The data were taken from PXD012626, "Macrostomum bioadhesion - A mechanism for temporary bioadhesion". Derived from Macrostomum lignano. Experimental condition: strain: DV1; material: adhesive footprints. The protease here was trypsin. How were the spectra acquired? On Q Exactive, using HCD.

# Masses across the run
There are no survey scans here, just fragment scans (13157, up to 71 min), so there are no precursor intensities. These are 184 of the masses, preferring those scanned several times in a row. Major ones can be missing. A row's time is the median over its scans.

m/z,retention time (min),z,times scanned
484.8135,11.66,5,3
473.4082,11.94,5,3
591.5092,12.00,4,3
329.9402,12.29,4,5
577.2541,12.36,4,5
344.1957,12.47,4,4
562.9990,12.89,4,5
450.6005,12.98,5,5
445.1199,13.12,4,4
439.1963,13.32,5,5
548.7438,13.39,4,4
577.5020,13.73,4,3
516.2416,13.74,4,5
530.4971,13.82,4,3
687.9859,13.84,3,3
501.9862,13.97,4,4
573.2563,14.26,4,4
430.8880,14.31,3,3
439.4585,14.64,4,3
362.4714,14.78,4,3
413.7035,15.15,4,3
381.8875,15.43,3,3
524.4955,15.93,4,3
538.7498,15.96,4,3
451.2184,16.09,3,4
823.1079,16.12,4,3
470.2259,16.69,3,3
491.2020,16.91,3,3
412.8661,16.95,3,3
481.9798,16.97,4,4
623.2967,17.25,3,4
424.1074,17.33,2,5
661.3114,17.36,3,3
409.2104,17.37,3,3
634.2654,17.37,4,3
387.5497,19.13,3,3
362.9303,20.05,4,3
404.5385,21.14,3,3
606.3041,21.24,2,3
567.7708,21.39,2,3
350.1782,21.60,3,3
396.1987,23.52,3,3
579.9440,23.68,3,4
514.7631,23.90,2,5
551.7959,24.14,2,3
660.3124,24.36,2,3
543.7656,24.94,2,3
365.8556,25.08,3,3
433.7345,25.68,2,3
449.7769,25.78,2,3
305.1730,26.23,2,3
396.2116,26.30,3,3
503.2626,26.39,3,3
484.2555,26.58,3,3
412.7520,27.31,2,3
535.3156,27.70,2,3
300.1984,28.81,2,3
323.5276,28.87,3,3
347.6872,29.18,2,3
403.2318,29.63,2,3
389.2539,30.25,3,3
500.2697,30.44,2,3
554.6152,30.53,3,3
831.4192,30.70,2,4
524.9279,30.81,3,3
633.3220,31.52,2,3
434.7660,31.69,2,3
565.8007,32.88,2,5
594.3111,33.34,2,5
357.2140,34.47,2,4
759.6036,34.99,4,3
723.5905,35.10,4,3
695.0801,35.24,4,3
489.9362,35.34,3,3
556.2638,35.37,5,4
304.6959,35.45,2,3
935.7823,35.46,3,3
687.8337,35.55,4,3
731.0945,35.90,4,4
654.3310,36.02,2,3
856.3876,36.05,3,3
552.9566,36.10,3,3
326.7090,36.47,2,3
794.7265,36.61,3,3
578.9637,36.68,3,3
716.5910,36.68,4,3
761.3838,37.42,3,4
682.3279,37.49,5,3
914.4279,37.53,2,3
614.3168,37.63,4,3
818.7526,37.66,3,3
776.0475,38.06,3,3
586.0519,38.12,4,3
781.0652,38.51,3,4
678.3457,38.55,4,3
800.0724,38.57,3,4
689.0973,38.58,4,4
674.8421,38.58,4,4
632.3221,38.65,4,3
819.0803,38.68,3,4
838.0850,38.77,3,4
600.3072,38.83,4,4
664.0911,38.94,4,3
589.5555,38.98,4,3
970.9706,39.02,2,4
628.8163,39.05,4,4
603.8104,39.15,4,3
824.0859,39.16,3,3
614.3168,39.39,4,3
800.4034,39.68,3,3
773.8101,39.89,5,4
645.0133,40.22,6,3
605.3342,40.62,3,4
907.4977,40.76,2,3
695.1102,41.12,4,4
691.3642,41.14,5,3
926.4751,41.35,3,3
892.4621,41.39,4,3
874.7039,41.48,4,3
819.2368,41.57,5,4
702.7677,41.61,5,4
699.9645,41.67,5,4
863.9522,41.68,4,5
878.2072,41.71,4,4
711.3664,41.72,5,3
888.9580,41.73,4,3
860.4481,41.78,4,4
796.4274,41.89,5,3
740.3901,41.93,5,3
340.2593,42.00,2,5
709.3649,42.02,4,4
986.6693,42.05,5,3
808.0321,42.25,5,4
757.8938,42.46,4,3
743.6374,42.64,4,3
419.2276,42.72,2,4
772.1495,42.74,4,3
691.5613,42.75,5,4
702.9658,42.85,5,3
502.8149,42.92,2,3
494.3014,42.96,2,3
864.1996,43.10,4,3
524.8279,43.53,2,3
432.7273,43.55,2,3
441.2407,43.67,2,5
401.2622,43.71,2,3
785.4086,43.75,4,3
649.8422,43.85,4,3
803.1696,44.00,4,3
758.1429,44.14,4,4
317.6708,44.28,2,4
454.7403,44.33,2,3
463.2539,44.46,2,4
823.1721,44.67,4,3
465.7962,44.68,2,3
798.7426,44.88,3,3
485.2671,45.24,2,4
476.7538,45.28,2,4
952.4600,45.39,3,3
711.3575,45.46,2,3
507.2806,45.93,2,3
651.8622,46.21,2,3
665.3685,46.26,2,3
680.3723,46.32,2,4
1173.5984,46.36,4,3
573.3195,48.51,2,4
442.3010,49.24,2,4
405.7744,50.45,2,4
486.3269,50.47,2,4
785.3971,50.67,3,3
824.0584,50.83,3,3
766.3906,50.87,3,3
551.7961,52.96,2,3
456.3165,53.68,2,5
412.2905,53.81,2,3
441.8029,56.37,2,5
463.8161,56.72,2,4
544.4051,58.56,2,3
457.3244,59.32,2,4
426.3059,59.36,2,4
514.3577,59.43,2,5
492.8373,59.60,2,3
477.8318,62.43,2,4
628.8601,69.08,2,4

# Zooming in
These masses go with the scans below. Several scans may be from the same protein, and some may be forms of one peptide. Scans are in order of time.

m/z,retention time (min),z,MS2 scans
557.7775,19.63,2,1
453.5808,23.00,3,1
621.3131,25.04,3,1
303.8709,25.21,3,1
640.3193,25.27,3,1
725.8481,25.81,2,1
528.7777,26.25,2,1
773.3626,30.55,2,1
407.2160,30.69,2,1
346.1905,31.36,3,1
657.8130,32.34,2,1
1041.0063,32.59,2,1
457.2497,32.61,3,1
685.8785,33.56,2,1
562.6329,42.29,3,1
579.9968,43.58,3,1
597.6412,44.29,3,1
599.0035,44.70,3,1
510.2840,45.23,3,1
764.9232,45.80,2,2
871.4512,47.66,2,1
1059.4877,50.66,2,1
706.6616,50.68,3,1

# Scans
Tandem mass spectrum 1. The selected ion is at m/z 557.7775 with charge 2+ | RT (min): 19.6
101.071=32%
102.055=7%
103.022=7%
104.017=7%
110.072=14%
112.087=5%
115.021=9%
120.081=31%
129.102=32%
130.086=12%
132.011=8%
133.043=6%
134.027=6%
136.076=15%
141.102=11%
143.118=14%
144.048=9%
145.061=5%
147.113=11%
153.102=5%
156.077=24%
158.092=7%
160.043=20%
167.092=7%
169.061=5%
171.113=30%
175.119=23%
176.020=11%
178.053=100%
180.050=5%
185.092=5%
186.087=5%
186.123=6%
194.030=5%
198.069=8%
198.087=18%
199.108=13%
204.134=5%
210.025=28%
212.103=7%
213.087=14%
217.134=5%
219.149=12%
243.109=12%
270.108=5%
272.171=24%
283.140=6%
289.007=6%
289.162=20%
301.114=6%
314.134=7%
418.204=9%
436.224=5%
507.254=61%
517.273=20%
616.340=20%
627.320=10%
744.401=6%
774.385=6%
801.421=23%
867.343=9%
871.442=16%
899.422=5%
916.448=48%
Interpreted peaks: 175.119 is y1 +R, 289.162 is y2 +N, 418.204 is y3 +E, 517.273 is y4 +V, 616.340 is y5 +V, 744.401 is y6 +Q, 801.421 is y7 +G, 916.448 is y8 +N[Deamidated], 507.254 is y9 2+ +P, 199.108 is b2 +TP, 314.134 is b3 +N[Deamidated], 158.092 is y1-NH3, 899.422 is y8-NH3, 171.113 is a2, 270.108 is int PN[Deamidated]G, 301.114 is int N[Deamidated]GQ, 101.071 is imm. Q, 102.055 is imm. E, 112.087 is imm. R-NH3
Candidate: TPN[Deamidated]GQVVENR
Assignment confidence: confident, 99%
Also possible: none close

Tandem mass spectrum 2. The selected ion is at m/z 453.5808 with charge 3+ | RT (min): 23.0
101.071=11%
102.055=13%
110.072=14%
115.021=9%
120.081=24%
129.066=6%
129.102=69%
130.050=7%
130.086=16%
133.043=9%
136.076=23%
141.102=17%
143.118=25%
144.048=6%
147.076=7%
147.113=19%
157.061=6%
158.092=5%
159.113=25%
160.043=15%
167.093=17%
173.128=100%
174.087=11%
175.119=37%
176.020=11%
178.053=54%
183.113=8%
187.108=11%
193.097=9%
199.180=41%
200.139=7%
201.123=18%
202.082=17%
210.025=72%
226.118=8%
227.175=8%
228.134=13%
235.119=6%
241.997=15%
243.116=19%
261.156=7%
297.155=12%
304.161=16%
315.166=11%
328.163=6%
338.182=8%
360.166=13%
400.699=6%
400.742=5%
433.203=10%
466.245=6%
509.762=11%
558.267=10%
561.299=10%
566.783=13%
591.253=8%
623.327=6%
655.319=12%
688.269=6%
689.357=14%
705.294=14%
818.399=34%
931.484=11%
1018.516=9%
Interpreted peaks: 175.119 is y1 +R, 304.161 is y2 +E, 433.203 is y3 +E, 561.299 is y4 +K, 689.357 is y5 +Q, 818.399 is y6 +E, 931.484 is y7 +I, 466.245 is y7 2+, 1018.516 is y8 +S, 509.762 is y8 2+, 566.783 is y9 2+ +N, 623.327 is y10 2+ +L, 227.175 is b2 +IL, 158.092 is y1-NH3, 400.699 is y6-H2O 2+, 558.267 is y9-NH3 2+, 199.180 is a2, 297.155 is int LNS-H2O, 315.166 is int LNS, 101.071 is imm. Q, 102.055 is imm. E
Candidate: ILNSIEQKEER
Assignment confidence: confident, 99%
Also possible: none close

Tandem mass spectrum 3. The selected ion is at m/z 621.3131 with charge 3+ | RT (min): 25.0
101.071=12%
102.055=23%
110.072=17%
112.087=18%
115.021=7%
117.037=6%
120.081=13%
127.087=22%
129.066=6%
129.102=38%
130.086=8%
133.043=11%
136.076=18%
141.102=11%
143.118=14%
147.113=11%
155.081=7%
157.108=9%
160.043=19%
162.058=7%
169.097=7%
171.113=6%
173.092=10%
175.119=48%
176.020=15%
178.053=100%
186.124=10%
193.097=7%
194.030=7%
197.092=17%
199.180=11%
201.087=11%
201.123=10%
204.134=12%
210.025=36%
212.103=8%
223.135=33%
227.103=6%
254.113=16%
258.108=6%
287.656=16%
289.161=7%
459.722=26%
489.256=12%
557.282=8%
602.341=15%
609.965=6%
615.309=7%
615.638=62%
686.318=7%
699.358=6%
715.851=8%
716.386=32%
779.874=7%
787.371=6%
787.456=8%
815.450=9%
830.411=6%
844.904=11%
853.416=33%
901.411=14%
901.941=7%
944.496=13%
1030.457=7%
Interpreted peaks: 175.119 is y1 +R, 223.135 is y3 2+ +NR, 287.656 is y4 2+ +E, 459.722 is y7 2+ +NTE, 715.851 is y12 2+, 779.874 is y13 2+ +Q, 853.416 is y14 2+ +F, 489.256 is b4, 602.341 is b5 +I, 716.386 is b6 +N, 815.450 is b7 +V, 944.496 is b8 +E, 157.108 is y1-H2O, 557.282 is y4-NH3, 686.318 is y5-NH3, 787.371 is y6-NH3, 901.411 is y7-NH3, 1030.457 is y8-NH3, 844.904 is y14-NH3 2+, 699.358 is b6-NH3, 787.456 is a7, 615.309 is precursor-H2O 3+, 615.638 is precursor-NH3 3+, 101.071 is imm. Q, 102.055 is imm. E, 112.087 is imm. R-NH3, 120.081 is imm. F
Candidate: RFQGINVENTEENRR
Assignment confidence: confident, 99%
Also possible: none close

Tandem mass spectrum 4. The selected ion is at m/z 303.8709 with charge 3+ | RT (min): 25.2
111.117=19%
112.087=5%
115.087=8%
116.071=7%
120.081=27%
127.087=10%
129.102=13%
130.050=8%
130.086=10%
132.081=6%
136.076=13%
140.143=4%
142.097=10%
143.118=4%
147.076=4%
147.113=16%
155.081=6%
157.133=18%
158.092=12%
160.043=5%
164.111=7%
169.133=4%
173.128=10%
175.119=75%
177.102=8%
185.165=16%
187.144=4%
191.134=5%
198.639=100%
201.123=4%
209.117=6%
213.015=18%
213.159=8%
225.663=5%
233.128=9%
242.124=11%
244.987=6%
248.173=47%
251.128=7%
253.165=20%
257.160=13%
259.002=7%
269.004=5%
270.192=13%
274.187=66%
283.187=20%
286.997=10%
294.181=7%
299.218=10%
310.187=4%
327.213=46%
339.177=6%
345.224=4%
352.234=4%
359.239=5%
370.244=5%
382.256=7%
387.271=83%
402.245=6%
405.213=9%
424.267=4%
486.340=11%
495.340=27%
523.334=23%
Interpreted peaks: 175.119 is y1 +R, 274.187 is y2 +V, 387.271 is y3 +L, 486.340 is y4 +V, 270.192 is b2 +LR, 327.213 is b3 +G, 164.111 is b3 2+, 424.267 is b4 +P, 523.334 is b5 +V, 158.092 is y1-NH3, 257.160 is y2-NH3, 370.244 is y3-NH3, 253.165 is b2-NH3, 127.087 is b2-NH3 2+, 310.187 is b3-NH3, 359.239 is b7-H2O 2+, 299.218 is a3, 495.340 is a5, 155.081 is int GP, 185.165 is int VL-CO, 213.159 is int VL, 112.087 is imm. R-NH3
Candidate: LRGPVLVR
Assignment confidence: confident, 99%
Also possible: none close

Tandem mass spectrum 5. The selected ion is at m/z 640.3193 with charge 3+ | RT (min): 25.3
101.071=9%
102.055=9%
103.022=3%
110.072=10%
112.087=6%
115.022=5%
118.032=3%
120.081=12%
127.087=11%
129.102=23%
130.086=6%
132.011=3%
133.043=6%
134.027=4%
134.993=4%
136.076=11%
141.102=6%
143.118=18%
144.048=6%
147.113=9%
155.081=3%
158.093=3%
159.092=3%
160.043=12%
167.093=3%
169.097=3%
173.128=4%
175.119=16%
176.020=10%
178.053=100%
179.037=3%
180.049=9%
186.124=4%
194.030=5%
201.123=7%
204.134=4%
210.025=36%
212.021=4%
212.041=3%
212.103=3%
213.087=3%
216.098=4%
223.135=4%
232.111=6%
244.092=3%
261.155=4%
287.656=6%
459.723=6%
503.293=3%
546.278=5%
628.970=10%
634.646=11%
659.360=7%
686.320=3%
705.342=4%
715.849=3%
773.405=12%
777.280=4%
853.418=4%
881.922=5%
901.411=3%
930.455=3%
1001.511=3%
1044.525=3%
Relative to scan 3, the neutral mass is about 57.02 Da heavier. The peaks in common include scan 3's y1, y3 2+, y4 2+, y7 2+, y12 2+ and y14 2+. Shifted by that mass: scan 3's b4 to 546.278, b5 to 659.360, b6 to 773.405, b8 to 1001.511.
Interpreted peaks: 175.119 is y1 +R, 223.135 is y3 2+ +NR, 287.656 is y4 2+ +E, 459.723 is y7 2+ +NTE, 715.849 is y12 2+, 853.418 is y14 2+ +FQ, 546.278 is b4, 659.360 is b5 +I, 773.405 is b6 +N, 1001.511 is b8 +VE, 158.093 is y1-NH3, 686.320 is y5-NH3, 901.411 is y7-NH3, 634.646 is precursor-NH3 3+, 101.071 is imm. Q, 102.055 is imm. E, 112.087 is imm. R-NH3, 120.081 is imm. F
Candidate: [Carbamidomethyl]-RFQGINVENTEENRR
Assignment confidence: leaning, 70%
Also possible: none close

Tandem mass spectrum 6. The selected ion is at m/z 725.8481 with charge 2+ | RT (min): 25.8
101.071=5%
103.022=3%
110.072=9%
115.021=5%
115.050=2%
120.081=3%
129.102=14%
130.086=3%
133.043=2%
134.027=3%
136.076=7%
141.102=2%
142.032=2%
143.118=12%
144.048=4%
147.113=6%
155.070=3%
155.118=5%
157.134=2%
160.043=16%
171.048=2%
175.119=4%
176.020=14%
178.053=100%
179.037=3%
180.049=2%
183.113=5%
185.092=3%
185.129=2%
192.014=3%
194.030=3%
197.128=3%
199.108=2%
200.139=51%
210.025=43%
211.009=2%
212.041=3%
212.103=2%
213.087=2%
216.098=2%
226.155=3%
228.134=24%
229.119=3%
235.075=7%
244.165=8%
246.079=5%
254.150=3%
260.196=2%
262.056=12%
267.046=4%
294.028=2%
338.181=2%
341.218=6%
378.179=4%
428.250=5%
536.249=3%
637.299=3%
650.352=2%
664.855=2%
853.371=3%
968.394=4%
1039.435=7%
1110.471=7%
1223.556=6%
Interpreted peaks: 147.113 is y1 +K, 378.179 is y3 +C[Carbamidomethyl]A, 536.249 is y5 +GT, 637.299 is y6 +T, 853.371 is y8 +ES, 968.394 is y9 +D, 1039.435 is y10 +A, 1110.471 is y11 +A, 1223.556 is y12 +L, 115.050 is b1 +[Carbamidomethyl]-G, 228.134 is b2 +I, 341.218 is b3 +L, 129.102 is y1-H2O, 130.086 is y1-NH3, 200.139 is a2, 133.043 is imm. C(cam)
Candidate: [Carbamidomethyl]-GILAADESTGTC[Carbamidomethyl]AK
Assignment confidence: fairly confident, 85%
Also possible: none close

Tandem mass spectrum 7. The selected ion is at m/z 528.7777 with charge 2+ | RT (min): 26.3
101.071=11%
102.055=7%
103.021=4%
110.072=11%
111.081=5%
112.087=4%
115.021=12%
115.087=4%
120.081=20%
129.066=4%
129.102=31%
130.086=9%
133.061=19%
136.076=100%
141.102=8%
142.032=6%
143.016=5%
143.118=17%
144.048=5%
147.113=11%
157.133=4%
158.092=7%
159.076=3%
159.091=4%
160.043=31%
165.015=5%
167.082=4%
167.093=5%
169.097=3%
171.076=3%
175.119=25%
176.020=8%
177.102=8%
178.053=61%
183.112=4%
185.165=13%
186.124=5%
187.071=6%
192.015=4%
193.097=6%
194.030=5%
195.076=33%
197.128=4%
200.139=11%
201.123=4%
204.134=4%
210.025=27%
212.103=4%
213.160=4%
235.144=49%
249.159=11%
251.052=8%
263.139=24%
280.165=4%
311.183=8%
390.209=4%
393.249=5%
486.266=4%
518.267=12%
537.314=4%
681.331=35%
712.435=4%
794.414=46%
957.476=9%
Interpreted peaks: 175.119 is y1 +R, 390.209 is y3 +NT, 518.267 is y4 +Q, 681.331 is y5 +Y, 794.414 is y6 +L, 957.476 is y7 +Y, 263.139 is b2 +VY, 158.092 is y1-NH3, 235.144 is a2, 101.071 is imm. Q, 112.087 is imm. R-NH3, 136.076 is imm. Y
Candidate: VYLYQNTR
Assignment confidence: confident, 99%
Also possible: none close

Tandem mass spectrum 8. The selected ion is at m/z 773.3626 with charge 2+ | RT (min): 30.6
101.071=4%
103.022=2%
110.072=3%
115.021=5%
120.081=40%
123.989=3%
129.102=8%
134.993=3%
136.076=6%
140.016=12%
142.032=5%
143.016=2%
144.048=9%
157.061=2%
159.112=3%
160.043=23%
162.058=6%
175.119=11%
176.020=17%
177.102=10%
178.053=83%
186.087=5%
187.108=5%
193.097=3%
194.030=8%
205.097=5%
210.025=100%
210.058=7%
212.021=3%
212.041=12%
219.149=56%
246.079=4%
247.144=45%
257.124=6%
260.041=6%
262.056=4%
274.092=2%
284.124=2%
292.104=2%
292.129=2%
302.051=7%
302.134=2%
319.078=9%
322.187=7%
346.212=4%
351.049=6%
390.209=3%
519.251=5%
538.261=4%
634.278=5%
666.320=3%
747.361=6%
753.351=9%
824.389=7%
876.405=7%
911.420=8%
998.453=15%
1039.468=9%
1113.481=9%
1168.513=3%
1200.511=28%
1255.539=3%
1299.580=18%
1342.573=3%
Interpreted peaks: 175.119 is y1 +R, 322.187 is y2 +F, 538.261 is y4 +SE, 666.320 is y5 +Q, 753.351 is y6 +S, 824.389 is y7 +A, 911.420 is y8 +S, 998.453 is y9 +S, 1113.481 is y10 +D, 1200.511 is y11 +S, 1299.580 is y12 +V, 247.144 is b2 +FV, 346.212 is b3 +V, 219.149 is a2, 284.124 is int VSD-H2O, 302.134 is int VSD, 101.071 is imm. Q, 120.081 is imm. F
Candidate: FVVSDSSASQSEFR
Assignment confidence: confident, 99%
Also possible: none close
Further peaks fit a co-eluting peptide: GFSSEYEIDEGASR (2+), giving 205.097 is b2, 292.129 is b3, 390.209 is y4, 519.251 is y5, 634.278 is y6, 747.361 is y7, 876.405 is y8, 1039.468 is y9, 1168.513 is y10, 1255.539 is y11, 1342.573 is y12

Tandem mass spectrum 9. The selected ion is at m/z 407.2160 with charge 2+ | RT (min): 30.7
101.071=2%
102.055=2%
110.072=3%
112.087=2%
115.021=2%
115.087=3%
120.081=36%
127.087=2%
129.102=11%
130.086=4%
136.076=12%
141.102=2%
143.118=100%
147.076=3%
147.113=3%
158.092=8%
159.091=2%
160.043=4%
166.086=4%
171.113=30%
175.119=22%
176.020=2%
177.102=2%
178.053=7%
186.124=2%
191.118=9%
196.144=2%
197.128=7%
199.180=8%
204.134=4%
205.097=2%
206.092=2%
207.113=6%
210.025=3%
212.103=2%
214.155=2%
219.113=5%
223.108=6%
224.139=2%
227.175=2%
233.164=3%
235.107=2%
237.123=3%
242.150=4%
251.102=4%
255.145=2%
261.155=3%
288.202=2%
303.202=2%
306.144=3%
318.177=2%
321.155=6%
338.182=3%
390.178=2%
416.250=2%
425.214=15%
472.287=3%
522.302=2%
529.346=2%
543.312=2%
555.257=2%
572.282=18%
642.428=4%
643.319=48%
Interpreted peaks: 175.119 is y1 +R, 338.182 is y2 +Y, 425.214 is y3 +S, 572.282 is y4 +F, 643.319 is y5 +A, 171.113 is b2 +GI, 242.150 is b3 +A, 158.092 is y1-NH3, 321.155 is y2-NH3, 555.257 is y4-NH3, 224.139 is b3-H2O, 143.118 is a2, 214.155 is a3, 191.118 is int AF-CO, 207.113 is int FS-CO, 219.113 is int AF, 223.108 is int SY-CO, 235.107 is int FS, 251.102 is int SY, 306.144 is int AFS, 112.087 is imm. R-NH3, 120.081 is imm. F, 136.076 is imm. Y
Candidate: GIAFSYR
Assignment confidence: fairly confident, 95%
Also possible: none close

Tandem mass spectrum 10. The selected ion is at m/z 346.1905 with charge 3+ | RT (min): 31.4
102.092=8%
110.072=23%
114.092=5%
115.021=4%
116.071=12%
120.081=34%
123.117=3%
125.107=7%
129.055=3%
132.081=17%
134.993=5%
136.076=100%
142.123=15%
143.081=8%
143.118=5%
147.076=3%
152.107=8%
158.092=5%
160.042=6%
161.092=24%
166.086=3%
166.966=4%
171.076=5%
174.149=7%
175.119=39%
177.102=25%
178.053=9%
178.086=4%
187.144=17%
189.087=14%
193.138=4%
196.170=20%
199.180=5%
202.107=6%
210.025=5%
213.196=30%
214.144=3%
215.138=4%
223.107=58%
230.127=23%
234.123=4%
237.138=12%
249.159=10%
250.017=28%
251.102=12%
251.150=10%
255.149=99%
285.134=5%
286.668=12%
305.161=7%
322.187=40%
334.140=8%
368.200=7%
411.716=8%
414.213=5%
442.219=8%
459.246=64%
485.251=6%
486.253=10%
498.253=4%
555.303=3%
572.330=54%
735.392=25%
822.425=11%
Interpreted peaks: 175.119 is y1 +R, 322.187 is y2 +F, 459.246 is y3 +H, 230.127 is y3 2+, 572.330 is y4 +L, 286.668 is y4 2+, 735.392 is y5 +Y, 368.200 is y5 2+, 822.425 is y6 +S, 411.716 is y6 2+, 215.138 is b2 +LT, 158.092 is y1-NH3, 305.161 is y2-NH3, 442.219 is y3-NH3, 555.303 is y4-NH3, 187.144 is a2, 161.092 is int TS-CO, 171.076 is int TS-H2O, 189.087 is int TS, 223.107 is int SY-CO, 251.102 is int SY, 251.150 is int LH, 285.134 is int HF, 414.213 is int YLH, 110.072 is imm. H, 120.081 is imm. F, 136.076 is imm. Y
Candidate: LTSYLHFR
Assignment confidence: confident, 99%
Also possible: none close

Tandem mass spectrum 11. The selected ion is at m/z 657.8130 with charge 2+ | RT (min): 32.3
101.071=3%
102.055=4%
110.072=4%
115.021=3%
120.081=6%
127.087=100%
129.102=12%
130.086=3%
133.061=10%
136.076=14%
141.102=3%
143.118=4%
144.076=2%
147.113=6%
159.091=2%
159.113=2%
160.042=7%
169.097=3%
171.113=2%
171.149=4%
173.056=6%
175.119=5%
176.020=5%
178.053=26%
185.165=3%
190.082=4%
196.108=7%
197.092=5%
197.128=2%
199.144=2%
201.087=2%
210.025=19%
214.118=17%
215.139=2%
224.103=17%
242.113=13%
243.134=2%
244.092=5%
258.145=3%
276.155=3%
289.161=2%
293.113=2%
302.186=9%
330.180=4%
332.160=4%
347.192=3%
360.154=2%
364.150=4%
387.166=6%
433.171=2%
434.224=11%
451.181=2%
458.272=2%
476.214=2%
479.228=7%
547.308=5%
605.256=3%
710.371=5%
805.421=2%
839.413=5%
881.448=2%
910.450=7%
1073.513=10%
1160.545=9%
Interpreted peaks: 147.113 is y1 +K, 276.155 is y2 +E, 347.192 is y3 +A, 434.224 is y4 +S, 547.308 is y5 +L, 710.371 is y6 +Y, 839.413 is y7 +E, 910.450 is y8 +A, 1073.513 is y9 +Y, 1160.545 is y10 +S, 242.113 is b2 +[Carbamidomethyl]-PS, 476.214 is b4 +YA, 605.256 is b5 +E, 129.102 is y1-H2O, 130.086 is y1-NH3, 258.145 is y2-H2O, 224.103 is b2-H2O, 387.166 is b3-H2O, 127.087 is a1, 214.118 is a2, 201.087 is int AE, 293.113 is int EY, 364.150 is int YAE, 451.181 is int SYAE, 102.055 is imm. E, 136.076 is imm. Y
Candidate: [Carbamidomethyl]-PSYAEYLSAEK
Assignment confidence: fairly confident, 85%
Also possible: none close

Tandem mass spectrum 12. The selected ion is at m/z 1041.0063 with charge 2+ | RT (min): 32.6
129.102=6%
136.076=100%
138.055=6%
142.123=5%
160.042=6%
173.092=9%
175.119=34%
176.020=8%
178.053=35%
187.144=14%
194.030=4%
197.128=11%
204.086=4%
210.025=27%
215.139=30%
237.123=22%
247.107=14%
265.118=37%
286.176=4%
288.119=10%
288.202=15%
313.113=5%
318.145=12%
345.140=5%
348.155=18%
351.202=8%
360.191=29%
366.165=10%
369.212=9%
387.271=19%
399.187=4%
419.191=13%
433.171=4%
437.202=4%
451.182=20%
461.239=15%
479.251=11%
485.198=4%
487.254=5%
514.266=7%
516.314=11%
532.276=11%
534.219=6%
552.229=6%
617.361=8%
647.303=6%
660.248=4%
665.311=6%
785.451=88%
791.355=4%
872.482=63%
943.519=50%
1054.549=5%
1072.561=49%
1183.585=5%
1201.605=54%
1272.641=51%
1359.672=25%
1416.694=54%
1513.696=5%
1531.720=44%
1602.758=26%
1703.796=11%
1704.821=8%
Interpreted peaks: 175.119 is y1 +R, 288.202 is y2 +I, 387.271 is y3 +V, 516.314 is y4 +E, 617.361 is y5 +T, 785.451 is y7 +PA, 872.482 is y8 +S, 943.519 is y9 +A, 1072.561 is y10 +E, 1201.605 is y11 +E, 1272.641 is y12 +A, 1359.672 is y13 +S, 1416.694 is y14 +G, 1531.720 is y15 +D, 1602.758 is y16 +A, 1703.796 is y17 +T, 215.139 is b2 +LT, 479.251 is b4 +YT, 665.311 is b6 +AD, 1054.549 is y10-H2O, 1183.585 is y11-H2O, 197.128 is b2-H2O, 360.191 is b3-H2O, 461.239 is b4-H2O, 532.276 is b5-H2O, 647.303 is b6-H2O, 791.355 is b8-H2O, 187.144 is a2, 173.092 is int TA, 237.123 is int TY-CO, 247.107 is int TY-H2O, 265.118 is int TY, 288.119 is int TAD, 345.140 is int TADG, 348.155 is int TYT-H2O, 366.165 is int TYT, 399.187 is int PATE, 437.202 is int TYTA, 451.182 is int YTAD, 136.076 is imm. Y
Candidate: LTYTADGSAEEASPATEVIR
Assignment confidence: confident, 99%
Also possible: none close

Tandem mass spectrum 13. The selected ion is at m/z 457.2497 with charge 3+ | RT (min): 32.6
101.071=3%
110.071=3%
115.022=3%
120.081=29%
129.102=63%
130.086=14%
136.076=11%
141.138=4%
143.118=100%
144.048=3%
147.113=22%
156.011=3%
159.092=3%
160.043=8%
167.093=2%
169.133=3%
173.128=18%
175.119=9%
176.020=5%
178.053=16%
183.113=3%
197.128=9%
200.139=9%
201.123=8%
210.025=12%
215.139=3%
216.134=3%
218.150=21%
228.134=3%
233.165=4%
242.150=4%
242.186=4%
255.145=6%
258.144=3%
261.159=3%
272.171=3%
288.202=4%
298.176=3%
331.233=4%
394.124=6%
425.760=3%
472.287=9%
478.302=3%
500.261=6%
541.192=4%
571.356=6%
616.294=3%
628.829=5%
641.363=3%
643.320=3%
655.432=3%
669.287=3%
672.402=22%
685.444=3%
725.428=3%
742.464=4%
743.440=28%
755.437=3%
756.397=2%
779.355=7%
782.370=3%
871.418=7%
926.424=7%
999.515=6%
Interpreted peaks: 147.113 is y1 +K, 218.150 is y2 +A, 331.233 is y3 +I, 478.302 is y4 +F, 641.363 is y5 +Y, 756.397 is y6 +D, 871.418 is y7 +D, 999.515 is y8 +K, 500.261 is y8 2+, 628.829 is y11 2+ +SGI, 201.123 is b2 +IS, 258.144 is b3 +G, 129.102 is y1-H2O, 130.086 is y1-NH3, 200.139 is y2-H2O, 183.113 is b2-H2O, 173.128 is a2, 394.124 is int DDY, 541.192 is int DDYF, 120.081 is imm. F, 136.076 is imm. Y
Candidate: ISGIKDDYFIAK
Assignment confidence: confident, 99%
Also possible: none close

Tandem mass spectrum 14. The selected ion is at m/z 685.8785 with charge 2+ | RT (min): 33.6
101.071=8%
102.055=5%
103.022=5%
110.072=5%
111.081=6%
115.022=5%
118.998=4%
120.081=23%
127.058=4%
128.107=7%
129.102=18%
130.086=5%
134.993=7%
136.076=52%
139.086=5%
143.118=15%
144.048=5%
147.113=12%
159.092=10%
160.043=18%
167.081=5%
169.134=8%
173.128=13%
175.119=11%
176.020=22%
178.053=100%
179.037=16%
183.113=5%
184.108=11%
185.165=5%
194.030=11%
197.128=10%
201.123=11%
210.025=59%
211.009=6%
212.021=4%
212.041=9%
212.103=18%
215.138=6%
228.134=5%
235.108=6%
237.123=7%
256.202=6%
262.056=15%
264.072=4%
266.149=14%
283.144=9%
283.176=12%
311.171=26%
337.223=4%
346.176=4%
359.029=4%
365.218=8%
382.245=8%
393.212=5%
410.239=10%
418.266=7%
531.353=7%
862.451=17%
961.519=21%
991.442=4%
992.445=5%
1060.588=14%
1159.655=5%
Interpreted peaks: 147.113 is y1 +K, 418.266 is y4 +GTI, 531.353 is y5 +L, 862.451 is y8 +SED, 961.519 is y9 +V, 1060.588 is y10 +V, 1159.655 is y11 +V, 212.103 is b2 +[Carbamidomethyl]-GP, 311.171 is b3 +V, 410.239 is b4 +V, 129.102 is y1-H2O, 130.086 is y1-NH3, 184.108 is a2, 283.176 is a3, 382.245 is a4, 102.055 is imm. E
Candidate: [Carbamidomethyl]-GPVVVSEDLGTIK
Assignment confidence: leaning, 65%
Also possible: none close

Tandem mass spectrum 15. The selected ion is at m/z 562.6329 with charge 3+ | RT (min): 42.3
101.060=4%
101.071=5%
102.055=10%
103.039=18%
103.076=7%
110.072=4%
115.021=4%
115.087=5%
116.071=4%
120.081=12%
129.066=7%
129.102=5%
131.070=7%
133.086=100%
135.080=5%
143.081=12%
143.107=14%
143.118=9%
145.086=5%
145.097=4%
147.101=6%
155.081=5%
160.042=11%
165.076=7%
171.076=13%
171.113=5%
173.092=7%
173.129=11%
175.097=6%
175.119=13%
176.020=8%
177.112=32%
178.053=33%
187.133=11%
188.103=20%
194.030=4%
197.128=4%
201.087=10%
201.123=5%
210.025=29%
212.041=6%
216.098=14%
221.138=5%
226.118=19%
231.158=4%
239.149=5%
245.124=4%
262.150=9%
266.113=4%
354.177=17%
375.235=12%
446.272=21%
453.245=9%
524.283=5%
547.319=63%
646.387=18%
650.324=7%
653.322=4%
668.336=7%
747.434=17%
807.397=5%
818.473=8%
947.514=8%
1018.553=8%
Interpreted peaks: 175.119 is y1 +R, 262.150 is y2 +S, 375.235 is y3 +L, 446.272 is y4 +A, 547.319 is y5 +T, 646.387 is y6 +V, 747.434 is y7 +T, 818.473 is y8 +A, 947.514 is y9 +E, 1018.553 is y10 +A, 216.098 is b2 +NT, 668.336 is b6, 245.124 is y2-NH3, 650.324 is b6-H2O, 188.103 is a2, 354.177 is int PQQ, 453.245 is int PQQV, 524.283 is int PQQVA, 653.322 is int PQQVAE, 101.071 is imm. Q, 102.055 is imm. E
Candidate: NTPQQVAEATVTALSR
Assignment confidence: confident, 99%
Also possible: none close

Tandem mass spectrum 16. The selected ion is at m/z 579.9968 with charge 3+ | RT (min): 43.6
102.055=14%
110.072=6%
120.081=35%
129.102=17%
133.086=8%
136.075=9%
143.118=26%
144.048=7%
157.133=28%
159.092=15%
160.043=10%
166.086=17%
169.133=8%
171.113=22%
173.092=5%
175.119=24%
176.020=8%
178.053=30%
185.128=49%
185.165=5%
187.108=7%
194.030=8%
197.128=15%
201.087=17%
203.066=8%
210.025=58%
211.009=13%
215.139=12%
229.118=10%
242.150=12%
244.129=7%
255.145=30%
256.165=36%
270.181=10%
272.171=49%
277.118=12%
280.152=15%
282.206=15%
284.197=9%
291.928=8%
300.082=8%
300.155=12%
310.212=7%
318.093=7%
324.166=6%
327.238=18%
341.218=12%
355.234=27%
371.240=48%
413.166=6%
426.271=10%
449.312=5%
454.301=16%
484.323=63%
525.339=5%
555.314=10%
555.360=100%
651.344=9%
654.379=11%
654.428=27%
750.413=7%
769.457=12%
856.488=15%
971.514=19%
Interpreted peaks: 175.119 is y1 +R, 272.171 is y2 +P, 371.240 is y3 +V, 484.323 is y4 +I, 555.360 is y5 +A, 654.428 is y6 +V, 769.457 is y7 +D, 856.488 is y8 +S, 971.514 is y9 +D, 185.128 is b2 +LA, 256.165 is b3 +A, 355.234 is b4 +V, 454.301 is b5 +V, 525.339 is b6 +A, 654.379 is b7 +E, 255.145 is y2-NH3, 157.133 is a2, 327.238 is a4, 143.118 is int AV-CO, 169.133 is int VP-CO, 171.113 is int AV, 173.092 is int AE-CO, 197.128 is int VP, 201.087 is int AE, 203.066 is int DS, 229.118 is int ID, 242.150 is int AAV, 270.181 is int AVV, 284.197 is int VAI, 300.082 is int DSD-H2O, 300.155 is int VAE, 310.212 is int IVP, 318.093 is int DSD, 341.218 is int AAVV, 102.055 is imm. E
Candidate: LAAVVAEIDSDVAIVPR
Assignment confidence: confident, 99%
Also possible: none close

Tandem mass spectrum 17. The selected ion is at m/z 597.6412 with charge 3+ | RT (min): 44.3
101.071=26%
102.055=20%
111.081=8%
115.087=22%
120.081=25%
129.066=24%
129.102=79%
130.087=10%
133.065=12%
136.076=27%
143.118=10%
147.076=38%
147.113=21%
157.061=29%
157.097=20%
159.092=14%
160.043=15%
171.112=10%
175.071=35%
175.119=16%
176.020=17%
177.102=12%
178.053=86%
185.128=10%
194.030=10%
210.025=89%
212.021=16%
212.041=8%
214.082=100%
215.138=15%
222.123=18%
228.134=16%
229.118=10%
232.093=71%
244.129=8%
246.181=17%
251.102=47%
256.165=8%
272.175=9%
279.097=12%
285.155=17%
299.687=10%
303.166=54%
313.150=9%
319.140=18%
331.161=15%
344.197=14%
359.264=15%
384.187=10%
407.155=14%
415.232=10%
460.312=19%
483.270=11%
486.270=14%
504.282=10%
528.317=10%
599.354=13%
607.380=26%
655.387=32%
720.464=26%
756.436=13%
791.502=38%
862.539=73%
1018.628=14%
Interpreted peaks: 175.119 is y1 +R, 299.687 is y5 2+, 655.387 is y6 +G, 756.436 is y7 +T, 279.097 is b2 +DY, 407.155 is b3 +Q, 251.102 is a2, 101.071 is imm. Q, 136.076 is imm. Y, 159.092 is imm. W
Candidate: DYQWLIDTTGPVNIR
Assignment confidence: fairly confident, 90%
Also possible: none close
Further peaks fit a co-eluting peptide: SSGVAAIFTLVK (2+), giving 147.113 is y1, 175.071 is b2, 232.093 is b3, 246.181 is y2, 331.161 is b4, 359.264 is y3, 460.312 is y4, 607.380 is y5, 720.464 is y6, 791.502 is y7, 862.539 is y8, 1018.628 is y10

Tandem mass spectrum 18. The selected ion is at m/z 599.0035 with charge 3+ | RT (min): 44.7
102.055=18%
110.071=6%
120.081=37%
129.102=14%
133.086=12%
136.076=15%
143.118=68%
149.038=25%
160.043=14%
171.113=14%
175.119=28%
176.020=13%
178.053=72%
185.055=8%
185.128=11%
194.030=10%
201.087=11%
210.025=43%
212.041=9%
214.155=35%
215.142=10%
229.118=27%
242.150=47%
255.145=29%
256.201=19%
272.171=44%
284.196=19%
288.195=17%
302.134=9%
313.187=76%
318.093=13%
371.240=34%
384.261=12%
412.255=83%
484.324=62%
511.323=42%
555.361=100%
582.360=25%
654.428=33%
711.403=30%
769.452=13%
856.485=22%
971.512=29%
Relative to scan 16, the neutral mass is about 57.02 Da heavier. The peaks in common include scan 16's y2, y3, y4, y5, y6, y7, y8 and y9. Moved by the same mass: that scan's b2 to 242.150, b3 to 313.187, b4 to 412.255, b5 to 511.323, b6 to 582.360.
Interpreted peaks: 175.119 is y1 +R, 272.171 is y2 +P, 371.240 is y3 +V, 484.324 is y4 +I, 555.361 is y5 +A, 654.428 is y6 +V, 769.452 is y7 +D, 856.485 is y8 +S, 971.512 is y9 +D, 171.113 is b1 +[Carbamidomethyl]-L, 242.150 is b2 +A, 313.187 is b3 +A, 412.255 is b4 +V, 511.323 is b5 +V, 582.360 is b6 +A, 711.403 is b7 +E, 255.145 is y2-NH3, 143.118 is a1, 214.155 is a2, 384.261 is a4, 185.128 is int AI, 201.087 is int AE, 229.118 is int ID, 284.196 is int VAI, 302.134 is int SDV, 318.093 is int DSD, 102.055 is imm. E
Candidate: [Carbamidomethyl]-LAAVVAEIDSDVAIVPR
Assignment confidence: fairly confident, 90%
Also possible: none close

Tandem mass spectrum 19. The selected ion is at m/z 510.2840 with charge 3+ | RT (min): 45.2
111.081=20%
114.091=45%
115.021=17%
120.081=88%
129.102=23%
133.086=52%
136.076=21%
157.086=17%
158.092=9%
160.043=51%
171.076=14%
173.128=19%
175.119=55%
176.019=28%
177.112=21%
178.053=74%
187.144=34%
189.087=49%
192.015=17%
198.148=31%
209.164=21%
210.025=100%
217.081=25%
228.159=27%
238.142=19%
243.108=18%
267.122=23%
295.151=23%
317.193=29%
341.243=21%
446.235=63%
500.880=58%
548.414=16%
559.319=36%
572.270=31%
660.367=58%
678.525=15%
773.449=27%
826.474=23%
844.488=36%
Interpreted peaks: 175.119 is y1 +R, 317.193 is y3 +AA, 446.235 is y4 +E, 559.319 is y5 +I, 660.367 is y6 +T, 773.449 is y7 +L, 844.488 is y8 +A, 217.081 is b2 +SE, 572.270 is b6, 158.092 is y1-NH3, 826.474 is y8-H2O, 189.087 is a2, 243.108 is int GAN
Candidate: SEGANLLALTIEAAR
Assignment confidence: confident, 99%
Also possible: none close

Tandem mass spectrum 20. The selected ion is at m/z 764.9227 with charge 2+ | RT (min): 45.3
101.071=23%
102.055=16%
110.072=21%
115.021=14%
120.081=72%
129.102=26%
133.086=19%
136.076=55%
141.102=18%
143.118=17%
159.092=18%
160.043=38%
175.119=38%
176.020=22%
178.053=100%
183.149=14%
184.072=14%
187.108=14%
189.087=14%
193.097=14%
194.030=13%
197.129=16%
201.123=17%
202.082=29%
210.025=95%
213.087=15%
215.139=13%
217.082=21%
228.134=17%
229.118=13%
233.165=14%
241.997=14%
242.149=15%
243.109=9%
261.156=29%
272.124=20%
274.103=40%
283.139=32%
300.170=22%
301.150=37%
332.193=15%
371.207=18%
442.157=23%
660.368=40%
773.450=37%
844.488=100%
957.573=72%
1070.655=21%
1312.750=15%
The same neutral mass as scan 19, in a different charge state and at about the same time. The peaks in common include scan 19's b2, y1, y6, y7 and y8.
Interpreted peaks: 175.119 is y1 +R, 660.368 is y6, 773.450 is y7 +L, 844.488 is y8 +A, 957.573 is y9 +L, 1070.655 is y10 +L, 1312.750 is y13 +GAN, 217.082 is b2 +SE, 274.103 is b3 +G, 300.170 is y3-NH3, 442.157 is b5-NH3, 189.087 is a2, 243.109 is int GAN, 272.124 is int EAA, 102.055 is imm. E
Candidate: SEGANLLALTIEAAR
Assignment confidence: confident, 99%
Also possible: none close

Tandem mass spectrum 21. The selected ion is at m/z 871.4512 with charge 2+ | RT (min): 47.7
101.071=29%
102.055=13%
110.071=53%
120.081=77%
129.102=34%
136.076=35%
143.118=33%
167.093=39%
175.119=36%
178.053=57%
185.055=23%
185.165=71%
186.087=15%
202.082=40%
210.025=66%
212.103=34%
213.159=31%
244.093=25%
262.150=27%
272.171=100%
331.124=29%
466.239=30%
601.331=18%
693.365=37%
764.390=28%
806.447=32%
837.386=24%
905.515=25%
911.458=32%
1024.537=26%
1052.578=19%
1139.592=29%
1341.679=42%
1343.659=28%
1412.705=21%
Interpreted peaks: 175.119 is y1 +R, 272.171 is y2 +P, 601.331 is y5 +SIE, 764.390 is y6 +Y, 911.458 is y7 +F, 1024.537 is y8 +L, 1343.659 is y11 +GFD, 213.159 is b2 +LV, 185.165 is a2, 186.087 is int GQ, 101.071 is imm. Q, 102.055 is imm. E, 120.081 is imm. F, 136.076 is imm. Y
Candidate: LVGQGFDLFYSIEPR isolated at M+1
Assignment confidence: confident, 99%
Also possible: none close

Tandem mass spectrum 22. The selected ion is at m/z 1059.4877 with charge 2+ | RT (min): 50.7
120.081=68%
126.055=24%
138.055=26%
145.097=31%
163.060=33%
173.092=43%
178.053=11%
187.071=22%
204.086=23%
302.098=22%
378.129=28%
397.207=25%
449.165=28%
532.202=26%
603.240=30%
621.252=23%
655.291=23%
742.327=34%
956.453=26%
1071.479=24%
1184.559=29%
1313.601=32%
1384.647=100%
Interpreted peaks: 397.207 is y3 +SYK, 655.291 is y5 +EE, 742.327 is y6 +S, 956.453 is y8 +TL, 1071.479 is y9 +D, 1184.559 is y10 +L, 1313.601 is y11 +E, 1384.647 is y12 +A, 173.092 is b2 +TA, 621.252 is b6, 532.202 is b5-H2O, 603.240 is b6-H2O, 145.097 is a2, 187.071 is int DA, 302.098 is int DDA, 378.129 is int FDD, 449.165 is int AFDD, 120.081 is imm. F
Candidate: TAFDDAIAELDTLSEESYK
Assignment confidence: confident, 99%
Also possible: none close

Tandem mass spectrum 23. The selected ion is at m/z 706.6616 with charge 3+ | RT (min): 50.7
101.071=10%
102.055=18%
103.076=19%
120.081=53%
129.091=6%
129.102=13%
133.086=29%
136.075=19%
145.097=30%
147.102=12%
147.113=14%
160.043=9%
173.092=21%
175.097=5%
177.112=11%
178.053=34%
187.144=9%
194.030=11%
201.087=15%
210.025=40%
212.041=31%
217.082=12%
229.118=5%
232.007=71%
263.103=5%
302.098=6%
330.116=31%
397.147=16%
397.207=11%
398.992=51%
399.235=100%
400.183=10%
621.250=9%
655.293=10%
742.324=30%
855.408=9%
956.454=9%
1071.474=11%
The same neutral mass as scan 22, in a different charge state and at about the same time. Shared peaks include that scan's b2, b6, y3, y5, y6, y8 and y9.
Interpreted peaks: 147.113 is y1 +K, 397.207 is y3 +SY, 655.293 is y5 +EE, 742.324 is y6 +S, 855.408 is y7 +L, 956.454 is y8 +T, 1071.474 is y9 +D, 173.092 is b2 +TA, 621.250 is b6, 129.102 is y1-H2O, 145.097 is a2, 302.098 is int DDA, 102.055 is imm. E, 120.081 is imm. F, 136.075 is imm. Y
Candidate: TAFDDAIAELDTLSEESYK
Assignment confidence: confident, 99%
Also possible: none close

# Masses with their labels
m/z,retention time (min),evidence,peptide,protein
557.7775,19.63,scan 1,TPN[Deamidated]GQVVENR,Radial spoke head protein 9 homolog (A0A267DYK0)
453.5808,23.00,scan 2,ILNSIEQKEER,14-3-3 protein epsilon (A0A267G3S1)
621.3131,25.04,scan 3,RFQGINVENTEENRR,Fructose-bisphosphate aldolase (A0A1I8GQU2)
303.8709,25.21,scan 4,LRGPVLVR,CUB domain-containing protein (A0A267GF93)
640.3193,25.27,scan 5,[Carbamidomethyl]-RFQGINVENTEENRR (uncertain),"Fructose-bisphosphate aldolase (A0A1I8GQU2), if the peptide is right"
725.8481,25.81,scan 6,[Carbamidomethyl]-GILAADESTGTC[Carbamidomethyl]AK,Fructose-bisphosphate aldolase (A0A1I8GQU2)
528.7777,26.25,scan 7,VYLYQNTR,CUB domain-containing protein (A0A267GF93)
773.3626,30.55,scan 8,FVVSDSSASQSEFR,CUB domain-containing protein (A0A267GF93)
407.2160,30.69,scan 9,GIAFSYR,CUB domain-containing protein (A0A267GF93)
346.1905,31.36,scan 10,LTSYLHFR,Radial spoke head protein 9 homolog (A0A267DYK0)
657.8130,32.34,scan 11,[Carbamidomethyl]-PSYAEYLSAEK,Fructose-bisphosphate aldolase (A0A1I8GQU2)
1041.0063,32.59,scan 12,LTYTADGSAEEASPATEVIR,CUB domain-containing protein (A0A267GF93)
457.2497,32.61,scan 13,ISGIKDDYFIAK,Radial spoke head protein 9 homolog (A0A267DYK0)
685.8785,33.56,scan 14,[Carbamidomethyl]-GPVVVSEDLGTIK (uncertain),"CUB domain-containing protein (A0A267GF93), if the peptide is right"
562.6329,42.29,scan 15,NTPQQVAEATVTALSR,Fructose-bisphosphate aldolase (A0A1I8GQU2)
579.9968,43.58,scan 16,LAAVVAEIDSDVAIVPR,Radial spoke head protein 9 homolog (A0A267DYK0)
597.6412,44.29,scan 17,DYQWLIDTTGPVNIR,CUB domain-containing protein (A0A267GF93)
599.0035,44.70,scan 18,[Carbamidomethyl]-LAAVVAEIDSDVAIVPR,Radial spoke head protein 9 homolog (A0A267DYK0)
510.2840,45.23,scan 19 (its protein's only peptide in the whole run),SEGANLLALTIEAAR,methylmalonyl-CoA mutase (A0A1I8GLJ5) (rests on one peptide)
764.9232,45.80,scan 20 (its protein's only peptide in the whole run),SEGANLLALTIEAAR,methylmalonyl-CoA mutase (A0A1I8GLJ5) (rests on one peptide)
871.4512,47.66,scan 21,LVGQGFDLFYSIEPR isolated at M+1,CUB domain-containing protein (A0A267GF93)
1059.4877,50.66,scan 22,TAFDDAIAELDTLSEESYK,14-3-3 protein epsilon (A0A267G3S1)
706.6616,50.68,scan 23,TAFDDAIAELDTLSEESYK,14-3-3 protein epsilon (A0A267G3S1)

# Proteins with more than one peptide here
- Scans 1, 10, 13, 16 and 18: 4 peptides of Radial spoke head protein 9 homolog (BOX15_Mlig004717g1, A0A267DYK0). These scans cover residues 56-67, 147-163, 169-178 and 191-198 of its 283 residues.
- Scans 2, 22 and 23: 2 peptides of 14-3-3 protein epsilon (BOX15_Mlig008321g2, A0A267G3S1). These scans cover residues 64-74 and 199-217 of its 255 residues.
- Scans 3, 6, 11 and 15: 4 peptides of Fructose-bisphosphate aldolase (A0A1I8GQU2). These scans cover residues 2-12, 29-57 and 244-259 of its 363 residues. Scan 5 may belong here too.
- Scans 4, 7, 8, 9, 12, 17 and 21: 7 peptides of CUB domain-containing protein (BOX15_Mlig033186g1, A0A267GF93). These scans cover residues 1959-1966, 2151-2158, 2167-2180, 2202-2221, 2431-2445, 2554-2560 and 2592-2606 of its 2689 residues. Scan 14 may belong here too.